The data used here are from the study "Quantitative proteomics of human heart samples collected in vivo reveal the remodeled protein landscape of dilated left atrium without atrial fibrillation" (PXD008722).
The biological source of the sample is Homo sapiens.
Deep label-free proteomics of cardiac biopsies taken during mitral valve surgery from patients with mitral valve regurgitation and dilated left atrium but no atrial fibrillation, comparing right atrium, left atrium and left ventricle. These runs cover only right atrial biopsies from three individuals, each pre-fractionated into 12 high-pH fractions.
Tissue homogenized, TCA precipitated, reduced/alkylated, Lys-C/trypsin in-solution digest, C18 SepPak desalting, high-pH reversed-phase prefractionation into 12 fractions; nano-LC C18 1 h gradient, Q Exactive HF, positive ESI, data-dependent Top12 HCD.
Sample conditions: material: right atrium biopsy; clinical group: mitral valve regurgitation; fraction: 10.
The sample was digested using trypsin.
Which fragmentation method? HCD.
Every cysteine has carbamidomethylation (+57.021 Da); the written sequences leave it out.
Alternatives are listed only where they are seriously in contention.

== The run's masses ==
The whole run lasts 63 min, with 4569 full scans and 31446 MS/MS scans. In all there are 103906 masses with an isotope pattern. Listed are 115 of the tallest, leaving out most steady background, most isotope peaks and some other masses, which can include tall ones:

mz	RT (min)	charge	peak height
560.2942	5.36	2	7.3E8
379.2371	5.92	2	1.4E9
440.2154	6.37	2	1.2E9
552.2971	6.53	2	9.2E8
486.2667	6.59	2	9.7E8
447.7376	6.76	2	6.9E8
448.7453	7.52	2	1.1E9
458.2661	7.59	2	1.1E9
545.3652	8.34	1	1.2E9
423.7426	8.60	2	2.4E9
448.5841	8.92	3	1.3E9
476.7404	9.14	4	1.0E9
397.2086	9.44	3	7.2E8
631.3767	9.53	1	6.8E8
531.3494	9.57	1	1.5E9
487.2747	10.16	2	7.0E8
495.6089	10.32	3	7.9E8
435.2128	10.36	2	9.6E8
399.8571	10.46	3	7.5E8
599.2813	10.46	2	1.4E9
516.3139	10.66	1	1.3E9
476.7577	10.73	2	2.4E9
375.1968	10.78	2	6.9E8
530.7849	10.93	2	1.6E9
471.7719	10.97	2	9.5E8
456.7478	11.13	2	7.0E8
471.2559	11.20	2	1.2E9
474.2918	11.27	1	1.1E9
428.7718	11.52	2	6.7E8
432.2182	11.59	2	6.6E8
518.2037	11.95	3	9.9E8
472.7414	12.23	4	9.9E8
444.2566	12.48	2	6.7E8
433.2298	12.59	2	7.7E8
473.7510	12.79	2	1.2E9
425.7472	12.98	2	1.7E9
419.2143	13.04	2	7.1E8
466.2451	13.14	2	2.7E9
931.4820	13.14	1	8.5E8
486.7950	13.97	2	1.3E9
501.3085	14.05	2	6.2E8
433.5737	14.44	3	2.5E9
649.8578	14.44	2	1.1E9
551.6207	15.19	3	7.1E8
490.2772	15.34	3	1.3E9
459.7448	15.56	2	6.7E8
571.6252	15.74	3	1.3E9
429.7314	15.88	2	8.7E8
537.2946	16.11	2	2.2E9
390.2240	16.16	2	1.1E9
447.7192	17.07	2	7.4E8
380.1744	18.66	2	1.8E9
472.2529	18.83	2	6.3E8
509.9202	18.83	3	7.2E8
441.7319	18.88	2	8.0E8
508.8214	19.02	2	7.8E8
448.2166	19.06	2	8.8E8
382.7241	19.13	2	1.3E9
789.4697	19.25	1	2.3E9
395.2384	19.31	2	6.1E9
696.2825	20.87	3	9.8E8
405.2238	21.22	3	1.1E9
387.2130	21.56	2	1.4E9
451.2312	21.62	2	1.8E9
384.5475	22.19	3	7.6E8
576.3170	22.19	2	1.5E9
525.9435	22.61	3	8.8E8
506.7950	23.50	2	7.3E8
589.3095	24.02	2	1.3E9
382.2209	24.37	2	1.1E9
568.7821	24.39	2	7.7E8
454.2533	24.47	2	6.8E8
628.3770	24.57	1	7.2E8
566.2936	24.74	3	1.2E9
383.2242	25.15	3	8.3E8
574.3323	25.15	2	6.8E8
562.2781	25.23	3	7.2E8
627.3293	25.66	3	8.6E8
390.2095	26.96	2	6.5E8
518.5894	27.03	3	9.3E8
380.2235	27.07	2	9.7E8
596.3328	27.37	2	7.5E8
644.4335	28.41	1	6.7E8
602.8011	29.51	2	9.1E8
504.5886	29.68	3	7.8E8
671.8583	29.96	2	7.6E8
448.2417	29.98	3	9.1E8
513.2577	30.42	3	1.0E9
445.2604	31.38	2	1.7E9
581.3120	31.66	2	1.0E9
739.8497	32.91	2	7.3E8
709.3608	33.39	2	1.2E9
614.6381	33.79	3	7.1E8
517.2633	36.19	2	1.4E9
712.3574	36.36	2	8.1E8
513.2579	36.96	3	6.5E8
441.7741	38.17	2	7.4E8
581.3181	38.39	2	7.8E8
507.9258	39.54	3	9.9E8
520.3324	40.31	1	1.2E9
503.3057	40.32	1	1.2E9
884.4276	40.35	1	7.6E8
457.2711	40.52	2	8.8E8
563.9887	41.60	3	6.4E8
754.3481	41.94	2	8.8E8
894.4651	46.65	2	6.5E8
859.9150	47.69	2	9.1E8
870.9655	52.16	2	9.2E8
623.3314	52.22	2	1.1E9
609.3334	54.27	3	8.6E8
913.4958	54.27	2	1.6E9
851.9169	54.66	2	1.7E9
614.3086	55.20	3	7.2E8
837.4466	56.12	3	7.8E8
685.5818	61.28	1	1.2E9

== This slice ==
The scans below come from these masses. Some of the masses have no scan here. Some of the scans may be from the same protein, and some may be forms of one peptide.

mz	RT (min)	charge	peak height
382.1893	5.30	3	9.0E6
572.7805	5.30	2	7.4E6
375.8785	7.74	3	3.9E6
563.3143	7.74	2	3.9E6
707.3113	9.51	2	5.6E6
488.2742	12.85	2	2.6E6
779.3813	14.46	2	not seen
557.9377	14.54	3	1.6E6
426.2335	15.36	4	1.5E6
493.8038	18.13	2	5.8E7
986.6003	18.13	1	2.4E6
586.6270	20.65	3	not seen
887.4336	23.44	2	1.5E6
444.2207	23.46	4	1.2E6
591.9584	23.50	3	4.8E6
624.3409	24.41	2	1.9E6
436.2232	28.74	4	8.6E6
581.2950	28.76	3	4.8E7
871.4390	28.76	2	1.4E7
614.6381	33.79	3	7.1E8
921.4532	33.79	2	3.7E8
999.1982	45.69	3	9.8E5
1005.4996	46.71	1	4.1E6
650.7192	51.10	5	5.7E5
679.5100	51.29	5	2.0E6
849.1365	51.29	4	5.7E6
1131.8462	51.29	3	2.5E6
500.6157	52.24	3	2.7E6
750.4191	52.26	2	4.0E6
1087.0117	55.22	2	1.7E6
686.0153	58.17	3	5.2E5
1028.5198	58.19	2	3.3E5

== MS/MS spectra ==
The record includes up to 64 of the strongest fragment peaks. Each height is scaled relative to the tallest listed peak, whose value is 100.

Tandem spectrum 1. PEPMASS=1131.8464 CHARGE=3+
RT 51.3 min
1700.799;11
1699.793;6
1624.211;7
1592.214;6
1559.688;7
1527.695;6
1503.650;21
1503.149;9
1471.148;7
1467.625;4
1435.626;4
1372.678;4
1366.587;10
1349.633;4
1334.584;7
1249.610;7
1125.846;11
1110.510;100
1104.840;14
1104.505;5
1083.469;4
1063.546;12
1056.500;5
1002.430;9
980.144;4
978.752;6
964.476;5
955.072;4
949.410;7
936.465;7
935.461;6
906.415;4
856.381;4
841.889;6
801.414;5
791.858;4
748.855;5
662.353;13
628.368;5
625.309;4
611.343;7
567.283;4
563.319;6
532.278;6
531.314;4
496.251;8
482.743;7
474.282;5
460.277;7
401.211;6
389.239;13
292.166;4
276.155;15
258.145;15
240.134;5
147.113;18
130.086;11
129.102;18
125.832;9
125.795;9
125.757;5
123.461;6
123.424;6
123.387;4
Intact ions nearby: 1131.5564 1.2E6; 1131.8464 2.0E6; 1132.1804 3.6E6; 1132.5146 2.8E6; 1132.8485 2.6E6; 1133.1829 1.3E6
Candidate: RAFVHW(+3.99)YVGEGM(+15.99)EEGEFSEAREDMAALEK
Certainty: 90%
Ion assignments: 147.113 [y1] | 276.155 [y2] | 389.239 [y3] | 460.277 [y4] | 531.314 [y5] | 662.353 [y6] | 906.415 [y8] | 567.283 [y10++] | 1349.633 [y12] | 748.855 [y13++] | 841.889 [y15++] | 474.282 [b4] | 611.343 [b5] | 801.414 [b6] | 401.211 [b6++] | 964.476 [b7] | 482.743 [b7++] | 1063.546 [b8] | 532.278 [b8++] | 1249.610 [b10] | 625.309 [b10++] | 791.858 [b13++] | 856.381 [b14++] | 949.410 [b16++] | 1366.587 [b23++] | 1467.625 [b25++] | 1503.149 [b26++] | 1559.688 [b27++] | 1624.211 [b28++] | 129.102 [y1-H2O] | 130.086 [y1-NH3] | 258.145 [y2-H2O] | 1110.510 [precursor-CH4SO+++] | 1125.846 [precursor-H2O+++] | 1503.650 [b26++ M+1]

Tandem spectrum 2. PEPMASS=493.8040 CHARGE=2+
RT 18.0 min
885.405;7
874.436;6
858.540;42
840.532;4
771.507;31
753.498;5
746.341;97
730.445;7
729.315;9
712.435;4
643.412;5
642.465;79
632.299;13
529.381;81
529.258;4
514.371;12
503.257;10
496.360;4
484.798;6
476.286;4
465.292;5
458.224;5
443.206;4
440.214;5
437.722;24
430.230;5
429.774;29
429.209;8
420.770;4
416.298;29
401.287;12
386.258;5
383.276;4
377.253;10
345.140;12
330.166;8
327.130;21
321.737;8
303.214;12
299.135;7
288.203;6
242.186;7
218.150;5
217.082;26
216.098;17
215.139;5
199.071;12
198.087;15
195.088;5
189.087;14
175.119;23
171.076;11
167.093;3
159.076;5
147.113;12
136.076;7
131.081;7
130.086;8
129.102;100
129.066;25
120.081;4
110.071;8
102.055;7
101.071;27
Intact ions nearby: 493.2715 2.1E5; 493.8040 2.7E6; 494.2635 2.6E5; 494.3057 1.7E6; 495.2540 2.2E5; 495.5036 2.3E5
Candidate: GASEIILRK
Certainty: 99%
Ion assignments: 147.113 [y1] | 303.214 [y2] | 416.298 [y3] | 529.381 [y4] | 642.465 [y5] | 321.737 [y5++] | 771.507 [y6] | 386.258 [y6++] | 858.540 [y7] | 429.774 [y7++] | 465.292 [y8++] | 129.066 [b2] | 216.098 [b3] | 345.140 [b4] | 458.224 [b5] | 129.102 [y1-H2O] | 130.086 [y1-NH3] | 753.498 [y6-H2O] | 377.253 [y6-H2O++] | 840.532 [y7-H2O] | 420.770 [y7-H2O++] | 198.087 [b3-H2O] | 327.130 [b4-H2O] | 440.214 [b5-H2O] | 101.071 [a2] | 430.230 [a5] | 484.798 [precursor-H2O++] | 131.081 [int. AS-CO] | 159.076 [int. AS] | 189.087 [int. SE-CO] | 199.071 [int. SE-H2O] | 217.082 [int. SE] | 330.166 [int. SEI] | 383.276 [int. ILR] | 496.360 [int. IILR] | 102.055 [imm E]

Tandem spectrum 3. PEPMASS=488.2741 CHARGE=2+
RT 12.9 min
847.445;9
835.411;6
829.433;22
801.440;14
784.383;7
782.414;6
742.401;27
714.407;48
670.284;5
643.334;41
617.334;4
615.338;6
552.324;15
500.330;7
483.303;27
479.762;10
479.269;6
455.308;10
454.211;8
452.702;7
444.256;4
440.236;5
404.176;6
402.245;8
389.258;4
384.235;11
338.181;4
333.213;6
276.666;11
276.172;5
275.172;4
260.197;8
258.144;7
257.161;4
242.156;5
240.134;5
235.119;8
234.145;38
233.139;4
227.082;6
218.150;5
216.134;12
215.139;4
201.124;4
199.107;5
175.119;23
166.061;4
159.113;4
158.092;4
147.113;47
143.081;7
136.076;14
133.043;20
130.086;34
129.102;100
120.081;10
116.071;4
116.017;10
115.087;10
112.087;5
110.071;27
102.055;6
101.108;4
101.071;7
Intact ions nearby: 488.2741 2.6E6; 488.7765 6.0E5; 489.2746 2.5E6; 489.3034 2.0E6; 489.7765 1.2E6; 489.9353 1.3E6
Candidate: RLNVCVSK
Certainty: 99%
Ion assignments: 147.113 [y1] | 234.145 [y2] | 333.213 [y3] | 384.235 [b3] | 483.303 [b4] | 242.156 [b4++] | 643.334 [b5] | 742.401 [b6] | 829.433 [b7] | 129.102 [y1-H2O] | 130.086 [y1-NH3] | 216.134 [y2-H2O] | 455.308 [a4] | 615.338 [a5] | 714.407 [a6] | 801.440 [a7] | 479.269 [precursor-H2O++] | 479.762 [precursor-NH3++] | 101.108 [imm K] | 112.087 [imm R-NH3] | 133.043 [imm C(cam)]

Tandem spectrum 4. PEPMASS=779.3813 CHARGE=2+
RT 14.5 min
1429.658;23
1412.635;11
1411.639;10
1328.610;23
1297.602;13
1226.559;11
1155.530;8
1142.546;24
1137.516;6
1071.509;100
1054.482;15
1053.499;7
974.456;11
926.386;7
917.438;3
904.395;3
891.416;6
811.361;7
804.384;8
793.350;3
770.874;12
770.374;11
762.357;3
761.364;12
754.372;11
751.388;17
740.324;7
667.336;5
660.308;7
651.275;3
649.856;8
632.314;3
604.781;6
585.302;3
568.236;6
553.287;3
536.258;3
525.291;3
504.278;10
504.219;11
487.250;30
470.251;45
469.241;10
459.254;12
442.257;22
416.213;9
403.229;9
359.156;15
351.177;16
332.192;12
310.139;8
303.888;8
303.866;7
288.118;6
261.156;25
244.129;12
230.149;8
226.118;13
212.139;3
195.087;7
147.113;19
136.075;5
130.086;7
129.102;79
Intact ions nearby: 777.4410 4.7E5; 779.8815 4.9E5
Candidate: KTGQ(+0.98)APGYSYTAANK
Certainty: 98%
Ion assignments: 147.113 [y1] | 261.156 [y2] | 332.192 [y3] | 403.229 [y4] | 504.278 [y5] | 667.336 [y6] | 754.372 [y7] | 917.438 [y8] | 974.456 [y9] | 1071.509 [y10] | 536.258 [y10++] | 1142.546 [y11] | 1328.610 [y13] | 1429.658 [y14] | 230.149 [b2] | 416.213 [b4] | 487.250 [b5] | 804.384 [b8] | 891.416 [b9] | 1054.482 [b10] | 1155.530 [b11] | 1226.559 [b12] | 1297.602 [b13] | 1411.639 [b14] | 129.102 [y1-H2O] | 130.086 [y1-NH3] | 244.129 [y2-NH3] | 1053.499 [y10-H2O] | 1412.635 [y14-NH3] | 212.139 [b2-H2O] | 469.241 [b5-H2O] | 1137.516 [b11-H2O] | 604.781 [b12-H2O++] | 459.254 [a5] | 770.374 [precursor-H2O++] | 226.118 [int. APG] | 288.118 [int. TGQ(+0.98)] | 359.156 [int. TGQ(+0.98)A] | 568.236 [int. PGYSY] | 136.075 [imm Y] | 770.874 [precursor-H2O++ M+1]

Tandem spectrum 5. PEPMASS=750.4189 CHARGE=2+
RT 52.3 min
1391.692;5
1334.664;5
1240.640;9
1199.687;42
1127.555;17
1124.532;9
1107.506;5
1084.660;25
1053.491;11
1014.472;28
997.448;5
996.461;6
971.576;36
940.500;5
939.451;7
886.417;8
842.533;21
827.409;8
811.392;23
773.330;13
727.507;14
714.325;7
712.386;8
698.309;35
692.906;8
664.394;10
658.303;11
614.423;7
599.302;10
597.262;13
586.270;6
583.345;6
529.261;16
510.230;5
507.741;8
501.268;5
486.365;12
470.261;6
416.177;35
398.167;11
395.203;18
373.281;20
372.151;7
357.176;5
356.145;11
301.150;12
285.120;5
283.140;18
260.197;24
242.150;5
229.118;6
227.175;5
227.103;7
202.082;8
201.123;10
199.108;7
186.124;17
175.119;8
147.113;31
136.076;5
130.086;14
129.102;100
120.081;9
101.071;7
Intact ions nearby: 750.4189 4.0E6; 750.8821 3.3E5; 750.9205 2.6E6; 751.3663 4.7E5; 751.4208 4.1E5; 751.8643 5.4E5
Candidate: DGKDLEDLQILIK
Certainty: 99%
Ion assignments: 147.113 [y1] | 260.197 [y2] | 373.281 [y3] | 486.365 [y4] | 614.423 [y5] | 727.507 [y6] | 842.533 [y7] | 971.576 [y8] | 1084.660 [y9] | 1199.687 [y10] | 664.394 [y11++] | 692.906 [y12++] | 301.150 [b3] | 416.177 [b4] | 529.261 [b5] | 658.303 [b6] | 773.330 [b7] | 886.417 [b8] | 1014.472 [b9] | 507.741 [b9++] | 1127.555 [b10] | 1240.640 [b11] | 129.102 [y1-H2O] | 130.086 [y1-NH3] | 283.140 [b3-H2O] | 398.167 [b4-H2O] | 996.461 [b9-H2O] | 997.448 [b9-NH3] | 501.268 [a5] | 186.124 [int. GK] | 201.123 [int. DL-CO] | 227.175 [int. IL] | 229.118 [int. DL] | 242.150 [int. LQ] | 357.176 [int. DLQ] | 470.261 [int. DLQI] | 101.071 [imm Q]

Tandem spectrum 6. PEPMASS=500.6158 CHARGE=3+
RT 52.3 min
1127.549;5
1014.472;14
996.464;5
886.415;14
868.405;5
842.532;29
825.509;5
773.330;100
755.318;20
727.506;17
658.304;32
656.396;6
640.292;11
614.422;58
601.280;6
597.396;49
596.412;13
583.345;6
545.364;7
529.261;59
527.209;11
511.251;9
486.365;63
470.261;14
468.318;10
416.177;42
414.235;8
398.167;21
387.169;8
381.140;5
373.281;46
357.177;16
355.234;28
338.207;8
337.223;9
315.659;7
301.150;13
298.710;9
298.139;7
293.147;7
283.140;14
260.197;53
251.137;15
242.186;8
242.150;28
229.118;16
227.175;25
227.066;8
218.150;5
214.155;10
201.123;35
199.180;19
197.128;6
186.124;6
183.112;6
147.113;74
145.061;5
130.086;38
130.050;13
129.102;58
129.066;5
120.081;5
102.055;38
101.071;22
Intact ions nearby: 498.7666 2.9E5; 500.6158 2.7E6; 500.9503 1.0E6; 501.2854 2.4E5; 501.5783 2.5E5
The same neutral mass as scan 5, in a different charge state and at about the same time. The peaks in common include that scan's b10, y1, y2, y3, y4, y5, y6 and y7.
Candidate: DGKDLEDLQILIK
Certainty: 99%
Ion assignments: 147.113 [y1] | 260.197 [y2] | 373.281 [y3] | 486.365 [y4] | 614.422 [y5] | 727.506 [y6] | 842.532 [y7] | 301.150 [b3] | 416.177 [b4] | 529.261 [b5] | 658.304 [b6] | 773.330 [b7] | 387.169 [b7++] | 886.415 [b8] | 1014.472 [b9] | 1127.549 [b10] | 129.102 [y1-H2O] | 130.086 [y1-NH3] | 242.186 [y2-H2O] | 597.396 [y5-NH3] | 825.509 [y7-NH3] | 283.140 [b3-H2O] | 398.167 [b4-H2O] | 511.251 [b5-H2O] | 640.292 [b6-H2O] | 755.318 [b7-H2O] | 868.405 [b8-H2O] | 996.464 [b9-H2O] | 145.061 [a2] | 186.124 [int. GK] | 199.180 [int. IL-CO] | 201.123 [int. DL-CO] | 214.155 [int. LQ-CO] | 227.175 [int. IL] | 229.118 [int. DL] | 242.150 [int. LQ] | 355.234 [int. LQI] | 357.177 [int. DLQ] | 414.235 [int. GKDL] | 468.318 [int. LQIL] | 470.261 [int. DLQI] | 101.071 [imm Q] | 102.055 [imm E]

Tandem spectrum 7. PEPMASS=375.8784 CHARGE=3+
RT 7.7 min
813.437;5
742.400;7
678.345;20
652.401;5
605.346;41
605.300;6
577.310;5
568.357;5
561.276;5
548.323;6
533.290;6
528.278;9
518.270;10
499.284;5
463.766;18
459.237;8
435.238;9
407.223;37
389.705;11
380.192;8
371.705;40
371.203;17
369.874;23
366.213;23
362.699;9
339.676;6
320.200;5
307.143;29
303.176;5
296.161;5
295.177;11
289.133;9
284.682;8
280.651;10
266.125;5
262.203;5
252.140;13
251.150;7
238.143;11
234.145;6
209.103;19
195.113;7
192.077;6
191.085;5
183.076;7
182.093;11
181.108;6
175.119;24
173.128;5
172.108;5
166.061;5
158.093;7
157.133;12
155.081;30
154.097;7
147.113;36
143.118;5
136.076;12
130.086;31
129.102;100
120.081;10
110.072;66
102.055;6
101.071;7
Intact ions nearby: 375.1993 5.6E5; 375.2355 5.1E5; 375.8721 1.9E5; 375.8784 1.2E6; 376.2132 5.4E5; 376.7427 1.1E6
Candidate: QALAHGLKCK
Certainty: 99%
Ion assignments: 147.113 [y1] | 307.143 [y2] | 435.238 [y3] | 548.323 [y4] | 605.346 [y5] | 303.176 [y5++] | 742.400 [y6] | 371.705 [y6++] | 813.437 [y7] | 407.223 [y7++] | 463.766 [y8++] | 499.284 [y9++] | 129.102 [y1-H2O] | 130.086 [y1-NH3] | 289.133 [y2-H2O] | 182.093 [b2-H2O] | 183.076 [b2-NH3] | 295.177 [b3-H2O] | 296.161 [b3-NH3] | 366.213 [b4-H2O] | 252.140 [b5-H2O++] | 561.276 [b6-NH3] | 280.651 [b6-H2O++] | 101.071 [a1] | 172.108 [a2] | 369.874 [precursor-H2O+++] | 181.108 [int. AH-CO] | 209.103 [int. AH] | 266.125 [int. AHG] | 459.237 [int. GLKC] | 110.072 [imm H]

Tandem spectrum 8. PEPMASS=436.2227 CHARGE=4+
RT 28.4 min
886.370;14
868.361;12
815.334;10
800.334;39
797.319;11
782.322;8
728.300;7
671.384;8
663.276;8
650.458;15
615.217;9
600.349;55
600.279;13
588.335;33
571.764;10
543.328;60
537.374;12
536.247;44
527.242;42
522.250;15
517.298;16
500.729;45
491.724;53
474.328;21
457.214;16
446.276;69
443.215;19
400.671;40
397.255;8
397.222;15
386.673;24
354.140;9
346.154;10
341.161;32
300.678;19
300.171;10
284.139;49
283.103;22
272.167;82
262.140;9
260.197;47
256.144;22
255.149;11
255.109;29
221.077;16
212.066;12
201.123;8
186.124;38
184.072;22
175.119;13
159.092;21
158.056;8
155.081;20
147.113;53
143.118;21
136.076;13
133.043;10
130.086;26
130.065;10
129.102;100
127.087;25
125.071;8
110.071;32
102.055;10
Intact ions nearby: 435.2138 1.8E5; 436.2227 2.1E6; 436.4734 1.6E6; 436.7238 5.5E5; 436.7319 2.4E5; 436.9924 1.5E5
Candidate: GKCTTDHISAAGPWLK
Certainty: 99%
Ion assignments: 147.113 [y1] | 260.197 [y2] | 446.276 [y3] | 543.328 [y4] | 272.167 [y4++] | 600.349 [y5] | 300.678 [y5++] | 671.384 [y6] | 186.124 [b2] | 346.154 [b3] | 663.276 [b6] | 800.334 [b7] | 400.671 [b7++] | 457.214 [b8++] | 500.729 [b9++] | 536.247 [b10++] | 571.764 [b11++] | 600.279 [b12++] | 129.102 [y1-H2O] | 130.086 [y1-NH3] | 782.322 [b7-H2O] | 491.724 [b9-H2O++] | 527.242 [b10-H2O++] | 127.087 [int. GP-CO] | 155.081 [int. GP] | 201.123 [int. IS] | 256.144 [int. PW-CO] | 284.139 [int. PW] | 300.171 [int. WL] | 341.161 [int. GPW] | 354.140 [int. TDH] | 397.222 [int. PWL] | 110.071 [imm H] | 133.043 [imm C(cam)] | 159.092 [imm W]

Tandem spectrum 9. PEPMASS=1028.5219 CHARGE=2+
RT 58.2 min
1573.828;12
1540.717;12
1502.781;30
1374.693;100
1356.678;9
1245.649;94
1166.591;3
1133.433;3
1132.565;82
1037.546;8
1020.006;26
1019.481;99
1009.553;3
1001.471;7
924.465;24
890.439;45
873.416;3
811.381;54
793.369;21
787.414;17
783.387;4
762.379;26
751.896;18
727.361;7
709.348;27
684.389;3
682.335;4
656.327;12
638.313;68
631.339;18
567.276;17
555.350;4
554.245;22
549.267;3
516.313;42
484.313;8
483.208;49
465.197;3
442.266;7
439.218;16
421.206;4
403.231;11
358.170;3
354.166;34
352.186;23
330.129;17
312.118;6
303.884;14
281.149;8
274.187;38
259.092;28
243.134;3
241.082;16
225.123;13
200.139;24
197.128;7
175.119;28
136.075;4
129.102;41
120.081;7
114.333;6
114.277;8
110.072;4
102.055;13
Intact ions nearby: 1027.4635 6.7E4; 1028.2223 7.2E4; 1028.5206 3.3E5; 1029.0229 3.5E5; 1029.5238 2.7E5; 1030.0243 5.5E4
Candidate: (-17.03)-QLEEAKELLEQMDLEVR
Certainty: 99%
Ion assignments: 175.119 [y1] | 274.187 [y2] | 403.231 [y3] | 516.313 [y4] | 631.339 [y5] | 762.379 [y6] | 890.439 [y7] | 1019.481 [y8] | 1132.565 [y9] | 1245.649 [y10] | 1374.693 [y11] | 1502.781 [y12] | 751.896 [y12++] | 1573.828 [y13] | 787.414 [y13++] | 225.123 [b2] | 354.166 [b3] | 483.208 [b4] | 554.245 [b5] | 682.335 [b6] | 811.381 [b7] | 924.465 [b8] | 1037.546 [b9] | 1166.591 [b10] | 1540.717 [b13] | 873.416 [y7-NH3] | 1001.471 [y8-H2O] | 1356.678 [y11-H2O] | 465.197 [b4-H2O] | 793.369 [b7-H2O] | 197.128 [a2] | 783.387 [a7] | 1009.553 [a9] | 1020.006 [precursor-NH3++] | 200.139 [int. AK] | 241.082 [int. EE-H2O] | 243.134 [int. LE] | 259.092 [int. EE] | 312.118 [int. EEA-H2O] | 330.129 [int. EEA] | 442.266 [int. AKEL] | 484.313 [int. KELL] | 102.055 [imm E]

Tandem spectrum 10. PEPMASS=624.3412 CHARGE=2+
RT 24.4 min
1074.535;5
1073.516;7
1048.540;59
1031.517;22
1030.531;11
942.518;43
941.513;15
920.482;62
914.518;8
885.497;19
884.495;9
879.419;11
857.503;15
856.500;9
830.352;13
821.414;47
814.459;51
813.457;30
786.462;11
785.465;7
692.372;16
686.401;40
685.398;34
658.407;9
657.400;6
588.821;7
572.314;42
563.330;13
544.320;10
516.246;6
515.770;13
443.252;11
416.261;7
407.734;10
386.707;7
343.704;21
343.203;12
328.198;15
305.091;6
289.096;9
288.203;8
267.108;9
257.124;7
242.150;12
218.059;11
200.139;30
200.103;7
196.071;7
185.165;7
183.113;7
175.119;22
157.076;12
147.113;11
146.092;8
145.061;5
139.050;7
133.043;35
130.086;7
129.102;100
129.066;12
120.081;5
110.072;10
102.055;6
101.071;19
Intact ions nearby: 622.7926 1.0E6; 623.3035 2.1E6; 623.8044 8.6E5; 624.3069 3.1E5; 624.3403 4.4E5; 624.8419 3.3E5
Candidate: AKQVEEFLQR
Certainty: 99%
Ion assignments: 175.119 [y1] | 416.261 [y3] | 563.330 [y4] | 692.372 [y5] | 821.414 [y6] | 920.482 [y7] | 1048.540 [y8] | 588.821 [y9++] | 200.139 [b2] | 328.198 [b3] | 1030.531 [y8-H2O] | 1031.517 [y8-NH3] | 515.770 [y8-H2O++] | 183.113 [b2-NH3] | 101.071 [imm Q] | 102.055 [imm E] | 120.081 [imm F]

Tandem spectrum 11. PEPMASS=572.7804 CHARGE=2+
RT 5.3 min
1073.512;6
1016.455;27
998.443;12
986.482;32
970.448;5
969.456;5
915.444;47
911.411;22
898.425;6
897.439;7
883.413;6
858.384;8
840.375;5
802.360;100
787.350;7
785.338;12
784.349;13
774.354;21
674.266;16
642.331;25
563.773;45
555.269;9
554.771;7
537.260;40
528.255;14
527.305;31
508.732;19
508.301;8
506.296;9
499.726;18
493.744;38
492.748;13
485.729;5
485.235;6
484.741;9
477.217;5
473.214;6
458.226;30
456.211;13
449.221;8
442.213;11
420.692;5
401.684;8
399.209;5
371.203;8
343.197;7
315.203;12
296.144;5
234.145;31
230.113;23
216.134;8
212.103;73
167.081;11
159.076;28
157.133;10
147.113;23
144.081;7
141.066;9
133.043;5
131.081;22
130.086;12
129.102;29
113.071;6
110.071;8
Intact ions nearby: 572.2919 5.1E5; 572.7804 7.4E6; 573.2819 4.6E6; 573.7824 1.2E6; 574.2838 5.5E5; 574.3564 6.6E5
Candidate: ASALCDRHSK
Certainty: 99%
Ion assignments: 147.113 [y1] | 234.145 [y2] | 371.203 [y3] | 527.305 [y4] | 642.331 [y5] | 802.360 [y6] | 401.684 [y6++] | 915.444 [y7] | 458.226 [y7++] | 986.482 [y8] | 493.744 [y8++] | 1073.512 [y9] | 537.260 [y9++] | 159.076 [b2] | 230.113 [b3] | 343.197 [b4] | 774.354 [b7] | 911.411 [b8] | 456.211 [b8++] | 998.443 [b9] | 499.726 [b9++] | 129.102 [y1-H2O] | 130.086 [y1-NH3] | 216.134 [y2-H2O] | 784.349 [y6-H2O] | 785.338 [y6-NH3] | 897.439 [y7-H2O] | 898.425 [y7-NH3] | 449.221 [y7-H2O++] | 969.456 [y8-NH3] | 484.741 [y8-H2O++] | 485.235 [y8-NH3++] | 528.255 [y9-H2O++] | 141.066 [b2-H2O] | 212.103 [b3-H2O] | 131.081 [a2] | 315.203 [a4] | 883.413 [a8] | 970.448 [a9] | 563.773 [precursor-H2O++] | 110.071 [imm H] | 133.043 [imm C(cam)]

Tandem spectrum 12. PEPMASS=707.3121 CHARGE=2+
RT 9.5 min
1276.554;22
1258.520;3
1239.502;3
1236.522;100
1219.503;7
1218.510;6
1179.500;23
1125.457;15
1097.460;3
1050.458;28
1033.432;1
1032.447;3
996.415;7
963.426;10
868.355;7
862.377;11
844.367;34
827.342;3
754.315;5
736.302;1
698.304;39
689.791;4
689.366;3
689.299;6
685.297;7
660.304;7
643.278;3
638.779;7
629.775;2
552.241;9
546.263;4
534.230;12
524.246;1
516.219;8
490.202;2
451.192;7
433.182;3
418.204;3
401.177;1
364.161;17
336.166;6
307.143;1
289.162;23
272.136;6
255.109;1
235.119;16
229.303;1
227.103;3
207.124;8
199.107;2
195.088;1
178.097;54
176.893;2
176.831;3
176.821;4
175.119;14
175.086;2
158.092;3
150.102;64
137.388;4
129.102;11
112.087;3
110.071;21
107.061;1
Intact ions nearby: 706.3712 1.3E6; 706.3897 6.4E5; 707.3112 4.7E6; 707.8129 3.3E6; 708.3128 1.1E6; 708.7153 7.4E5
Candidate: not identified

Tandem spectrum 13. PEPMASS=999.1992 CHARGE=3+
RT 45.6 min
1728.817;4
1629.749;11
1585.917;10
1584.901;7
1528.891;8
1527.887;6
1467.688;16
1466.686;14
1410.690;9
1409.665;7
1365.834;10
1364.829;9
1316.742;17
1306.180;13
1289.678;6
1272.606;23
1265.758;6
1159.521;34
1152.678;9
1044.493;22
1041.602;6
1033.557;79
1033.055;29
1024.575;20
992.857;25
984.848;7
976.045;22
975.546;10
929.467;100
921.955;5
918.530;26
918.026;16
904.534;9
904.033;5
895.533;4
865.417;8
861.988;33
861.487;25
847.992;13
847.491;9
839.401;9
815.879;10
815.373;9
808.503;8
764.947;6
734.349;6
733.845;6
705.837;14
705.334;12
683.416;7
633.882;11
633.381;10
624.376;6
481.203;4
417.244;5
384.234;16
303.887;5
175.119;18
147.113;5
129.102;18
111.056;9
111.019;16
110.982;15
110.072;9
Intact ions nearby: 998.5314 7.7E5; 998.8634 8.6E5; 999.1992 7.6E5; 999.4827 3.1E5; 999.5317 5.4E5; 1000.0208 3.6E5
Candidate: LNRPLTLSEKIVYGHLDDPASQEIER picked at isotope +2
Certainty: 99%
Ion assignments: 175.119 [y1] | 417.244 [y3] | 929.467 [y8] | 1044.493 [y9] | 1159.521 [y10] | 1272.606 [y11] | 1409.665 [y12] | 705.334 [y12++] | 1466.686 [y13] | 733.845 [y13++] | 1629.749 [y14] | 815.373 [y14++] | 1728.817 [y15] | 384.234 [b3] | 808.503 [b7] | 895.533 [b8] | 1024.575 [b9] | 1152.678 [b10] | 1265.758 [b11] | 633.381 [b11++] | 1364.829 [b12] | 1527.887 [b13] | 1584.901 [b14] | 861.487 [b15++] | 918.026 [b16++] | 975.546 [b17++] | 1033.055 [b18++] | 624.376 [b11-H2O++] | 992.857 [precursor-NH3+++] | 481.203 [int. HLDD] | 110.072 [imm H] | 633.882 [b11++ M+1] | 705.837 [y12++ M+1] | 734.349 [y13++ M+1] | 815.879 [y14++ M+1] | 861.988 [b15++ M+1] | 918.530 [b16++ M+1] | 976.045 [b17++ M+1] | 1033.557 [b18++ M+1] | 1365.834 [b12 M+1] | 1467.688 [y13 M+1] | 1528.891 [b13 M+1] | 1585.917 [b14 M+1]

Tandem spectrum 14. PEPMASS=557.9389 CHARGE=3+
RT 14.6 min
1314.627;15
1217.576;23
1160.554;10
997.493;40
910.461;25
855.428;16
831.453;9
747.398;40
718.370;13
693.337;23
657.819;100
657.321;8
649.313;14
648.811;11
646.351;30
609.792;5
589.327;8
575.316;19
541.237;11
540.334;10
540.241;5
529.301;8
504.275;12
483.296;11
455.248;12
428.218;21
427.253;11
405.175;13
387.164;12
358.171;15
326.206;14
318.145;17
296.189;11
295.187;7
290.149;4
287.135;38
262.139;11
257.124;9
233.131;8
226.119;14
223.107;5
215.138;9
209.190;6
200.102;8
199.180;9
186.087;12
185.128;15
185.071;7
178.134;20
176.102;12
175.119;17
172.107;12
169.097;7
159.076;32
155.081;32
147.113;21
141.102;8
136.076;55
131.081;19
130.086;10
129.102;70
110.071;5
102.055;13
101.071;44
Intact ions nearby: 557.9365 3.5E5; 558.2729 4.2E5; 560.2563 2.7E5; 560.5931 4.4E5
Candidate: TGQAPGYSYTAANKN(+0.98)K
Certainty: 95%
Ion assignments: 147.113 [y1] | 262.139 [y2] | 504.275 [y4] | 575.316 [y5] | 646.351 [y6] | 747.398 [y7] | 910.461 [y8] | 997.493 [y9] | 1160.554 [y10] | 1217.576 [y11] | 1314.627 [y12] | 657.819 [y12++] | 693.337 [y13++] | 159.076 [b2] | 287.135 [b3] | 358.171 [b4] | 129.102 [y1-H2O] | 130.086 [y1-NH3] | 648.811 [y12-H2O++] | 131.081 [a2] | 141.102 [int. AP-CO] | 155.081 [int. PG] | 169.097 [int. AP] | 172.107 [int. QA-CO] | 186.087 [int. GQ] | 200.102 [int. QA] | 226.119 [int. APG] | 257.124 [int. GQA] | 318.145 [int. PGY] | 405.175 [int. PGYS] | 101.071 [imm Q] | 136.076 [imm Y] | 649.313 [y12-H2O++ M+1]

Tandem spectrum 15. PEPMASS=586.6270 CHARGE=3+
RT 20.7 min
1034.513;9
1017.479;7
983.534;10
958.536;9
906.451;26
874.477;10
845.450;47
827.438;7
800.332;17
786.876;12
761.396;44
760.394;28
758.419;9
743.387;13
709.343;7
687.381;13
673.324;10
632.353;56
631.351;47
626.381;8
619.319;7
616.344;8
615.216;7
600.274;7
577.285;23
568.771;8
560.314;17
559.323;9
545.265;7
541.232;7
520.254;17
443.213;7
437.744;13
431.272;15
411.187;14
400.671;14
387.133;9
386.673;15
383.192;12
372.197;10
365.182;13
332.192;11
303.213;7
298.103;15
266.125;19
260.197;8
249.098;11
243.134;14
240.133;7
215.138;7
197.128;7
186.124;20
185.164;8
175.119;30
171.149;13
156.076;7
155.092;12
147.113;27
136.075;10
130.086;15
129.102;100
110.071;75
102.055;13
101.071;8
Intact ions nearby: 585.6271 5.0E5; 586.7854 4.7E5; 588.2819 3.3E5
Relative to scan 8, the neutral mass is about 16.00 Da heavier. Shared peaks include that scan's b2, b7, b7++, b12++, y1 and y2. Moved by the same mass: scan 8's y4 to 559.323, y5 to 616.344, y6 to 687.381.
Candidate: GKCTTDHISAAGPW(+15.99)LK
Certainty: 70%
Alternatives: GKCTTDHISAAGP(+15.99)WLK (5%)
The peaks do not settle the modification site.
Ion assignments (top candidate): 147.113 [y1] | 260.197 [y2] | 559.323 [y4] | 616.344 [y5] | 687.381 [y6] | 758.419 [y7] | 845.450 [y8] | 958.536 [y9] | 786.876 [y14++] | 186.124 [b2] | 800.332 [b7] | 400.671 [b7++] | 600.274 [b12++] | 129.102 [y1-H2O] | 130.086 [y1-NH3] | 827.438 [y8-H2O] | 110.071 [imm H]

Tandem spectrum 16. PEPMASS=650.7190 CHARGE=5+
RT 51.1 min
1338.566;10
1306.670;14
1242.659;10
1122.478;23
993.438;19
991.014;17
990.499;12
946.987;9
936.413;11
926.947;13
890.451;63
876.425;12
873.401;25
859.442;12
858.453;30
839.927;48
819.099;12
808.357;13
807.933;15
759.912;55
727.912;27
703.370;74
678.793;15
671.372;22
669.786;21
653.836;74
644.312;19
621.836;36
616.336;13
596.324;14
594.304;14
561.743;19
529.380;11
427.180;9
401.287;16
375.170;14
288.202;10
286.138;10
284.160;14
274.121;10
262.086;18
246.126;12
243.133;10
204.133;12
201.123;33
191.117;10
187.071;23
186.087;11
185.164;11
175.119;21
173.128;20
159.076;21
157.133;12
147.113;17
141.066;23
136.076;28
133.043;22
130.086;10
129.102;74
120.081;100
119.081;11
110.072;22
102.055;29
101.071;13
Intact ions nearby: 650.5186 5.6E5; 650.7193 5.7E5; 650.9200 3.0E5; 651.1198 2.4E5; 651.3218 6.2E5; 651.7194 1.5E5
Candidate: ADVQAHGEGQEFSITCLVDEEEM(+15.99)KKLLR picked at isotope +1
Certainty: 99%
Ion assignments: 175.119 [y1] | 288.202 [y2] | 401.287 [y3] | 529.380 [y4] | 596.324 [y9++] | 1306.670 [y10] | 653.836 [y10++] | 703.370 [y11++] | 759.912 [y12++] | 839.927 [y13++] | 890.451 [y14++] | 946.987 [y15++] | 990.499 [y16++] | 876.425 [y22+++] | 187.071 [b2] | 286.138 [b3] | 808.357 [b8] | 993.438 [b10] | 1122.478 [b11] | 561.743 [b11++] | 678.793 [b13++] | 1242.659 [y10-CH4SO] | 621.836 [y10-CH4SO++] | 671.372 [y11-CH4SO++] | 727.912 [y12-CH4SO++] | 807.933 [y13-CH4SO++] | 858.453 [y14-CH4SO++] | 1338.566 [b13-H2O] | 669.786 [b13-H2O++] | 159.076 [a2] | 173.128 [int. SI-CO] | 186.087 [int. GQ] | 201.123 [int. SI] | 246.126 [int. CL-CO] | 262.086 [int. TC] | 274.121 [int. CL] | 375.170 [int. ITC] | 101.071 [imm Q] | 102.055 [imm E] | 110.072 [imm H] | 120.081 [imm F] | 133.043 [imm C(cam)]

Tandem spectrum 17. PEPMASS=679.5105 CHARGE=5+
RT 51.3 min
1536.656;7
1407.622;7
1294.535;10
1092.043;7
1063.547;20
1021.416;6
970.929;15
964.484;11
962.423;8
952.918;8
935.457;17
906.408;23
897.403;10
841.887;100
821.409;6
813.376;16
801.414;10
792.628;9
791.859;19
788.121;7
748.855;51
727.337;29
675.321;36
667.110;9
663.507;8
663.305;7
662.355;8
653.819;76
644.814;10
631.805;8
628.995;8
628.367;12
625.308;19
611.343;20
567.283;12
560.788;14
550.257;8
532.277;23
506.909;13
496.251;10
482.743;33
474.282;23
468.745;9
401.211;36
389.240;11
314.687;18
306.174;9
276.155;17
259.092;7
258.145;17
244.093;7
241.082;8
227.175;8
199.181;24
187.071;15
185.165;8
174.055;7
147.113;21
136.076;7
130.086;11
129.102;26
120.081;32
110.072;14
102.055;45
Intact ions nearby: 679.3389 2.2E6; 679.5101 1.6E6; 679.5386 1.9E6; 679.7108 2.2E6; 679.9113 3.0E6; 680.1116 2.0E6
Same neutral mass as scan 1, in a different charge state and at about the same time. The peaks in common include scan 1's b13++, y1, y2, y3, y6, y10++, y13++ and y15++.
Candidate: RAFVHW(+3.99)YVGEGM(+15.99)EEGEFSEAREDMAALEK
Certainty: 90%
Ion assignments: 147.113 [y1] | 276.155 [y2] | 389.240 [y3] | 662.355 [y6] | 567.283 [y10++] | 631.805 [y11++] | 675.321 [y12++] | 748.855 [y13++] | 813.376 [y14++] | 841.887 [y15++] | 970.929 [y17++] | 474.282 [b4] | 611.343 [b5] | 306.174 [b5++] | 801.414 [b6] | 401.211 [b6++] | 964.484 [b7] | 482.743 [b7++] | 1063.547 [b8] | 532.277 [b8++] | 560.788 [b9++] | 625.308 [b10++] | 653.819 [b11++] | 727.337 [b12++] | 791.859 [b13++] | 129.102 [y1-H2O] | 130.086 [y1-NH3] | 258.145 [y2-H2O] | 897.403 [y16-H2O++] | 962.423 [y17-NH3++] | 644.814 [b11-H2O++] | 187.071 [int. GE] | 241.082 [int. EE-H2O] | 244.093 [int. GEG] | 259.092 [int. EE] | 102.055 [imm E] | 110.072 [imm H] | 120.081 [imm F] | 136.076 [imm Y]

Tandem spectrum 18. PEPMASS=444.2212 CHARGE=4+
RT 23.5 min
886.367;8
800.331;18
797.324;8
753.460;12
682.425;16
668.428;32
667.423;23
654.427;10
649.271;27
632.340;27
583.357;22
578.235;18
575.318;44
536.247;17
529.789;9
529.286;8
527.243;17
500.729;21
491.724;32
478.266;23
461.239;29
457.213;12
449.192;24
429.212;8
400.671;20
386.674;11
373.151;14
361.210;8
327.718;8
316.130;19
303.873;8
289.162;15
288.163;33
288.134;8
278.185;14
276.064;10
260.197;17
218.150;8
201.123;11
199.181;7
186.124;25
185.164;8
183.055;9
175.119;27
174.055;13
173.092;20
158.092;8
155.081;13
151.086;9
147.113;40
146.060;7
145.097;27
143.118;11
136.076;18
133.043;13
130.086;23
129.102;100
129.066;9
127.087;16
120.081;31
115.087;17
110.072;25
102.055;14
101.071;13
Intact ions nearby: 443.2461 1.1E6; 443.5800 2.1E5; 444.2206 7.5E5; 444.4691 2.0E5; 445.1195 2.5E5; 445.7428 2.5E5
Compared with scan 8, the neutral mass is about 31.99 Da heavier. The peaks in common include that scan's b2, b7, b7++, b8++, b9++, b10++, y1 and y2. Moved by the same mass, divided by the ion's charge: scan 8's y3 to 478.266, y4 to 575.318, y4++ to 288.163, y5 to 632.340.
Candidate: GKCTTDHISAAGPW(+31.99)LK
Certainty: 90%
Ion assignments: 147.113 [y1] | 260.197 [y2] | 478.266 [y3] | 575.318 [y4] | 288.163 [y4++] | 632.340 [y5] | 186.124 [b2] | 800.331 [b7] | 400.671 [b7++] | 457.213 [b8++] | 500.729 [b9++] | 536.247 [b10++] | 129.102 [y1-H2O] | 130.086 [y1-NH3] | 461.239 [y3-NH3] | 491.724 [b9-H2O++] | 527.243 [b10-H2O++] | 373.151 [int. GPW(+31.99)] | 429.212 [int. PW(+31.99)L] | 110.072 [imm H] | 133.043 [imm C(cam)]

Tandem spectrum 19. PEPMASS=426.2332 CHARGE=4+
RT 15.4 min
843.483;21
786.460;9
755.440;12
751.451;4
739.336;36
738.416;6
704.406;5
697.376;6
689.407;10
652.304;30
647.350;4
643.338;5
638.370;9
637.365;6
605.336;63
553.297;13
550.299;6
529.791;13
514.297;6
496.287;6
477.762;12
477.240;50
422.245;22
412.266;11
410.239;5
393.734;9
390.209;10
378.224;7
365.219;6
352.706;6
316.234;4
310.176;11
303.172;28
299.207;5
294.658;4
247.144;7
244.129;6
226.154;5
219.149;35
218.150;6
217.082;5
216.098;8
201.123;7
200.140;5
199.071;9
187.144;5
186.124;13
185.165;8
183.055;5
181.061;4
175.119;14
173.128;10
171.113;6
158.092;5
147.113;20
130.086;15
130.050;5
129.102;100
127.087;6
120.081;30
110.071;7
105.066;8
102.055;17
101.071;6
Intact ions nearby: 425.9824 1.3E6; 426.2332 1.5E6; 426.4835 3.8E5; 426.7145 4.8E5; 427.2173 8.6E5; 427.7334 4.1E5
Candidate: KLGQSESQGPPRAFAK picked at isotope +1
Certainty: 99%
Ion assignments: 147.113 [y1] | 218.150 [y2] | 365.219 [y3] | 689.407 [y6] | 786.460 [y7] | 393.734 [y7++] | 843.483 [y8] | 422.245 [y8++] | 529.791 [y10++] | 299.207 [b3] | 514.297 [b5] | 643.338 [b6] | 129.102 [y1-H2O] | 130.086 [y1-NH3] | 200.140 [y2-H2O] | 201.123 [y2-NH3] | 477.762 [y9-NH3++] | 410.239 [b4-NH3] | 496.287 [b5-H2O] | 101.071 [imm Q] | 102.055 [imm E] | 120.081 [imm F]

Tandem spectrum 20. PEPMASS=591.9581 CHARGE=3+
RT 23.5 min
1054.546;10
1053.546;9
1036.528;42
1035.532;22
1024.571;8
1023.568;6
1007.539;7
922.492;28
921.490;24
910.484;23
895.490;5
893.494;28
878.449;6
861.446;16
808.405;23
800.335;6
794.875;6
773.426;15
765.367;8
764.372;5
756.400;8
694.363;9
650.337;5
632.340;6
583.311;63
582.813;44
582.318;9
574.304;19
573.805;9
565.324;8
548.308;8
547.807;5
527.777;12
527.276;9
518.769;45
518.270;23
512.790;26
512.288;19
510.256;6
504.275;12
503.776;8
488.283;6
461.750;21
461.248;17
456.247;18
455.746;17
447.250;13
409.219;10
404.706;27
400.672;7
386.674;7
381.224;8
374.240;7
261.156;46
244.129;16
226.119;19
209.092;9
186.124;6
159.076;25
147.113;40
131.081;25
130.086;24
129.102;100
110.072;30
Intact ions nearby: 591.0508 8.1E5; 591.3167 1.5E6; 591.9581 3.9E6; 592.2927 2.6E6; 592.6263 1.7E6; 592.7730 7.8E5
Candidate: GKCTTDHISAAGPW(+31.99)LK
Certainty: 35%
Ion assignments: 147.113 [y1] | 632.340 [y5] | 861.446 [y8] | 794.875 [y14++] | 186.124 [b2] | 800.335 [b7] | 400.672 [b7++] | 129.102 [y1-H2O] | 130.086 [y1-NH3] | 110.072 [imm H]

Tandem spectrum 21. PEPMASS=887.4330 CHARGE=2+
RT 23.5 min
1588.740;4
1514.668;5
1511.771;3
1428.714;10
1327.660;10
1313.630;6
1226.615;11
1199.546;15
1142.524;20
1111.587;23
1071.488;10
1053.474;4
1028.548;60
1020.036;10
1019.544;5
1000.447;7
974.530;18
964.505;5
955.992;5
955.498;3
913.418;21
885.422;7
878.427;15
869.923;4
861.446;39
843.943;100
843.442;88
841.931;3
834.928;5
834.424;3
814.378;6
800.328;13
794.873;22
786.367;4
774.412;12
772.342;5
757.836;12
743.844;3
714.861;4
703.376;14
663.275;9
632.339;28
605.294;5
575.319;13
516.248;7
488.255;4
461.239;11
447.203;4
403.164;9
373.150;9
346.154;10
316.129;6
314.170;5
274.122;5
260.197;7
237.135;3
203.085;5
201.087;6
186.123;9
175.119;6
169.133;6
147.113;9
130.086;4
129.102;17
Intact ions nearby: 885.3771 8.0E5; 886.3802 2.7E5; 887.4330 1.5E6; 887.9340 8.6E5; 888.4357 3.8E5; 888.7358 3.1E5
The same neutral mass as scan 18, in a different charge state and at about the same time. The peaks in common include scan 18's b2, b7, y1, y2, y4 and y5.
Candidate: GKCTTDHISAAGPW(+31.99)LK
Certainty: 90%
Ion assignments: 147.113 [y1] | 260.197 [y2] | 575.319 [y4] | 632.339 [y5] | 703.376 [y6] | 774.412 [y7] | 861.446 [y8] | 974.530 [y9] | 1111.587 [y10] | 1226.615 [y11] | 1327.660 [y12] | 1428.714 [y13] | 714.861 [y13++] | 1588.740 [y14] | 794.873 [y14++] | 186.123 [b2] | 346.154 [b3] | 447.203 [b4] | 663.275 [b6] | 800.328 [b7] | 913.418 [b8] | 1000.447 [b9] | 1071.488 [b10] | 1142.524 [b11] | 1199.546 [b12] | 1514.668 [b14] | 757.836 [b14++] | 814.378 [b15++] | 129.102 [y1-H2O] | 130.086 [y1-NH3] | 461.239 [y3-NH3] | 843.442 [y8-H2O] | 605.294 [y11-NH3++] | 786.367 [y14-NH3++] | 1053.474 [b10-H2O] | 772.342 [a7] | 885.422 [a8] | 878.427 [precursor-H2O++] | 316.129 [int. PW(+31.99)] | 373.150 [int. GPW(+31.99)]

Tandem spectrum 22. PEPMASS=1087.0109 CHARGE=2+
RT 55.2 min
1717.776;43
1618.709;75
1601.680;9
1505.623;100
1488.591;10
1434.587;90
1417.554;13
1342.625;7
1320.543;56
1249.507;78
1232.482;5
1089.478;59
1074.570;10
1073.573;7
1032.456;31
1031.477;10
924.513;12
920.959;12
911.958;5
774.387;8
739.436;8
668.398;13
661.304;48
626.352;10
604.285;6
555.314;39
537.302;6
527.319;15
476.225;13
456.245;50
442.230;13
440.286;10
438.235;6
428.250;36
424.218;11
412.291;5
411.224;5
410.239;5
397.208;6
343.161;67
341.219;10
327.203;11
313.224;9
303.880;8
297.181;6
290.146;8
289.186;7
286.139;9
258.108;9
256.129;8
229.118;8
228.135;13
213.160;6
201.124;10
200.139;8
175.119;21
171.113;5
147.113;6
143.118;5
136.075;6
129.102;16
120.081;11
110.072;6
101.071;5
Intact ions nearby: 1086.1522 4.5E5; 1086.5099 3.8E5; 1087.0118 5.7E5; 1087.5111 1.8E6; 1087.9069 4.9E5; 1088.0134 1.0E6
Candidate: unknown

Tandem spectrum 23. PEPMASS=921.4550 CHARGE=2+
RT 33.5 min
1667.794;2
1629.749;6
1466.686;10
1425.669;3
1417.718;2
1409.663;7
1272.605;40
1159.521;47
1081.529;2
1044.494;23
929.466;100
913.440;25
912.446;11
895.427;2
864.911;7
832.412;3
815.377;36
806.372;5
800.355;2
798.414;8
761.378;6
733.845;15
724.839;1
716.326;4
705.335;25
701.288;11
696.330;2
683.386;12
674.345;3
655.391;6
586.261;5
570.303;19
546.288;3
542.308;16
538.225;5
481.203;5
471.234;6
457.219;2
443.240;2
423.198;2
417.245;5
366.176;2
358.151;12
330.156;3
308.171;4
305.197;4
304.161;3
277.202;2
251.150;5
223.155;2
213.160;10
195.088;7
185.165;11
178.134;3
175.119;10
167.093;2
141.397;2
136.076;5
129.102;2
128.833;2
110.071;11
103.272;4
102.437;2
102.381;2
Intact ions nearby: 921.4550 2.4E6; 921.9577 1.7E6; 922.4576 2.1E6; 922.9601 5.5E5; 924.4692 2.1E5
Candidate: IVYGHLDDPASQEIER
Certainty: 99%
Ion assignments: 175.119 [y1] | 304.161 [y2] | 417.245 [y3] | 546.288 [y4] | 674.345 [y5] | 761.378 [y6] | 832.412 [y7] | 929.466 [y8] | 1044.494 [y9] | 1159.521 [y10] | 1272.605 [y11] | 1409.663 [y12] | 705.335 [y12++] | 1466.686 [y13] | 733.845 [y13++] | 1629.749 [y14] | 815.377 [y14++] | 864.911 [y15++] | 213.160 [b2] | 570.303 [b5] | 683.386 [b6] | 798.414 [b7] | 913.440 [b8] | 457.219 [b8++] | 1081.529 [b10] | 1425.669 [b13] | 1667.794 [b15] | 696.330 [y12-H2O++] | 724.839 [y13-H2O++] | 806.372 [y14-H2O++] | 895.427 [b8-H2O] | 185.165 [a2] | 542.308 [a5] | 655.391 [a6] | 912.446 [precursor-H2O++] | 167.093 [int. GH-CO] | 195.088 [int. GH] | 223.155 [int. HL-CO] | 251.150 [int. HL] | 308.171 [int. GHL] | 358.151 [int. YGH] | 366.176 [int. HLD] | 423.198 [int. GHLD] | 471.234 [int. YGHL] | 481.203 [int. HLDD] | 110.071 [imm H] | 136.076 [imm Y]

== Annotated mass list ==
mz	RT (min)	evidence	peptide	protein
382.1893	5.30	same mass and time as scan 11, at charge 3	ASALCDRHSK	PPP2R2A
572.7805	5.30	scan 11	ASALCDRHSK	PPP2R2A
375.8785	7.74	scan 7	QALAHGLKCK	ACO2
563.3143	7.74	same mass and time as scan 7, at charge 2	QALAHGLKCK	ACO2
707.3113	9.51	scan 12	unlabelled	-
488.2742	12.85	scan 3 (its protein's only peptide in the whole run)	RLNVCVSK	HNRNPLL (rests on one peptide)
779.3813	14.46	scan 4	KTGQ(+0.98)APGYSYTAANK	CYCS
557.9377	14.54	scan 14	TGQAPGYSYTAANKN(+0.98)K	CYCS
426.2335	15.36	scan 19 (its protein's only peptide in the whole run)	KLGQSESQGPPRAFAK picked at isotope +1	PSMD9 (rests on one peptide)
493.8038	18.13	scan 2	GASEIILRK	ATP2B4
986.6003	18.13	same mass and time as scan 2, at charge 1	GASEIILRK	ATP2B4
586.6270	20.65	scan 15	GKCTTDHISAAGPW(+15.99)LK (uncertain)	ACO2, if the peptide is right
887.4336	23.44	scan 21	GKCTTDHISAAGPW(+31.99)LK	ACO2
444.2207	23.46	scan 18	GKCTTDHISAAGPW(+31.99)LK	ACO2
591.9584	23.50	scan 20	GKCTTDHISAAGPW(+31.99)LK (only a guess)	ACO2, if the peptide is right
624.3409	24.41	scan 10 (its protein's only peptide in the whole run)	AKQVEEFLQR	NEK1 (rests on one peptide)
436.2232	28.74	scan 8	GKCTTDHISAAGPWLK	ACO2
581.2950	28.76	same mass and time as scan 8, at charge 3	GKCTTDHISAAGPWLK	ACO2
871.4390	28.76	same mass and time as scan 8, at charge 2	GKCTTDHISAAGPWLK	ACO2
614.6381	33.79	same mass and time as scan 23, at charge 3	IVYGHLDDPASQEIER	ACO2
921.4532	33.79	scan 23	IVYGHLDDPASQEIER	ACO2
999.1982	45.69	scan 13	LNRPLTLSEKIVYGHLDDPASQEIER picked at isotope +2	ACO2
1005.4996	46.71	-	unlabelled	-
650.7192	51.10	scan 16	ADVQAHGEGQEFSITCLVDEEEM(+15.99)KKLLR picked at isotope +1	ITIH1
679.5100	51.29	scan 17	RAFVHW(+3.99)YVGEGM(+15.99)EEGEFSEAREDMAALEK	TUBA1A (or a close relative)
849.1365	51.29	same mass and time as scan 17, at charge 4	RAFVHW(+3.99)YVGEGM(+15.99)EEGEFSEAREDMAALEK	TUBA1A (or a close relative)
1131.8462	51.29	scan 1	RAFVHW(+3.99)YVGEGM(+15.99)EEGEFSEAREDMAALEK	TUBA1A (or a close relative)
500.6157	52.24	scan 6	DGKDLEDLQILIK	ACO2
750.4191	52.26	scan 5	DGKDLEDLQILIK	ACO2
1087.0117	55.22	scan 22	unlabelled	-
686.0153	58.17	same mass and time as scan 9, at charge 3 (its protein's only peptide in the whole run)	(-17.03)-QLEEAKELLEQMDLEVR	VTI1A (rests on one peptide)
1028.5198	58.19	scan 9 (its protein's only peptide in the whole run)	(-17.03)-QLEEAKELLEQMDLEVR	VTI1A (rests on one peptide)

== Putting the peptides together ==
- Scans 4 and 14: 2 peptides of Cytochrome c (CYCS, P99999). These scans cover residues 40-56 of its 105 residues.
- Scans 5, 6, 7, 8, 13, 18, 21 and 23: 5 peptides of Aconitate hydratase, mitochondrial (ACO2, Q99798). These scans cover residues 59-84, 402-411, 575-587 and 590-605 of its 780 residues. Scans 15 and 20 may belong here too.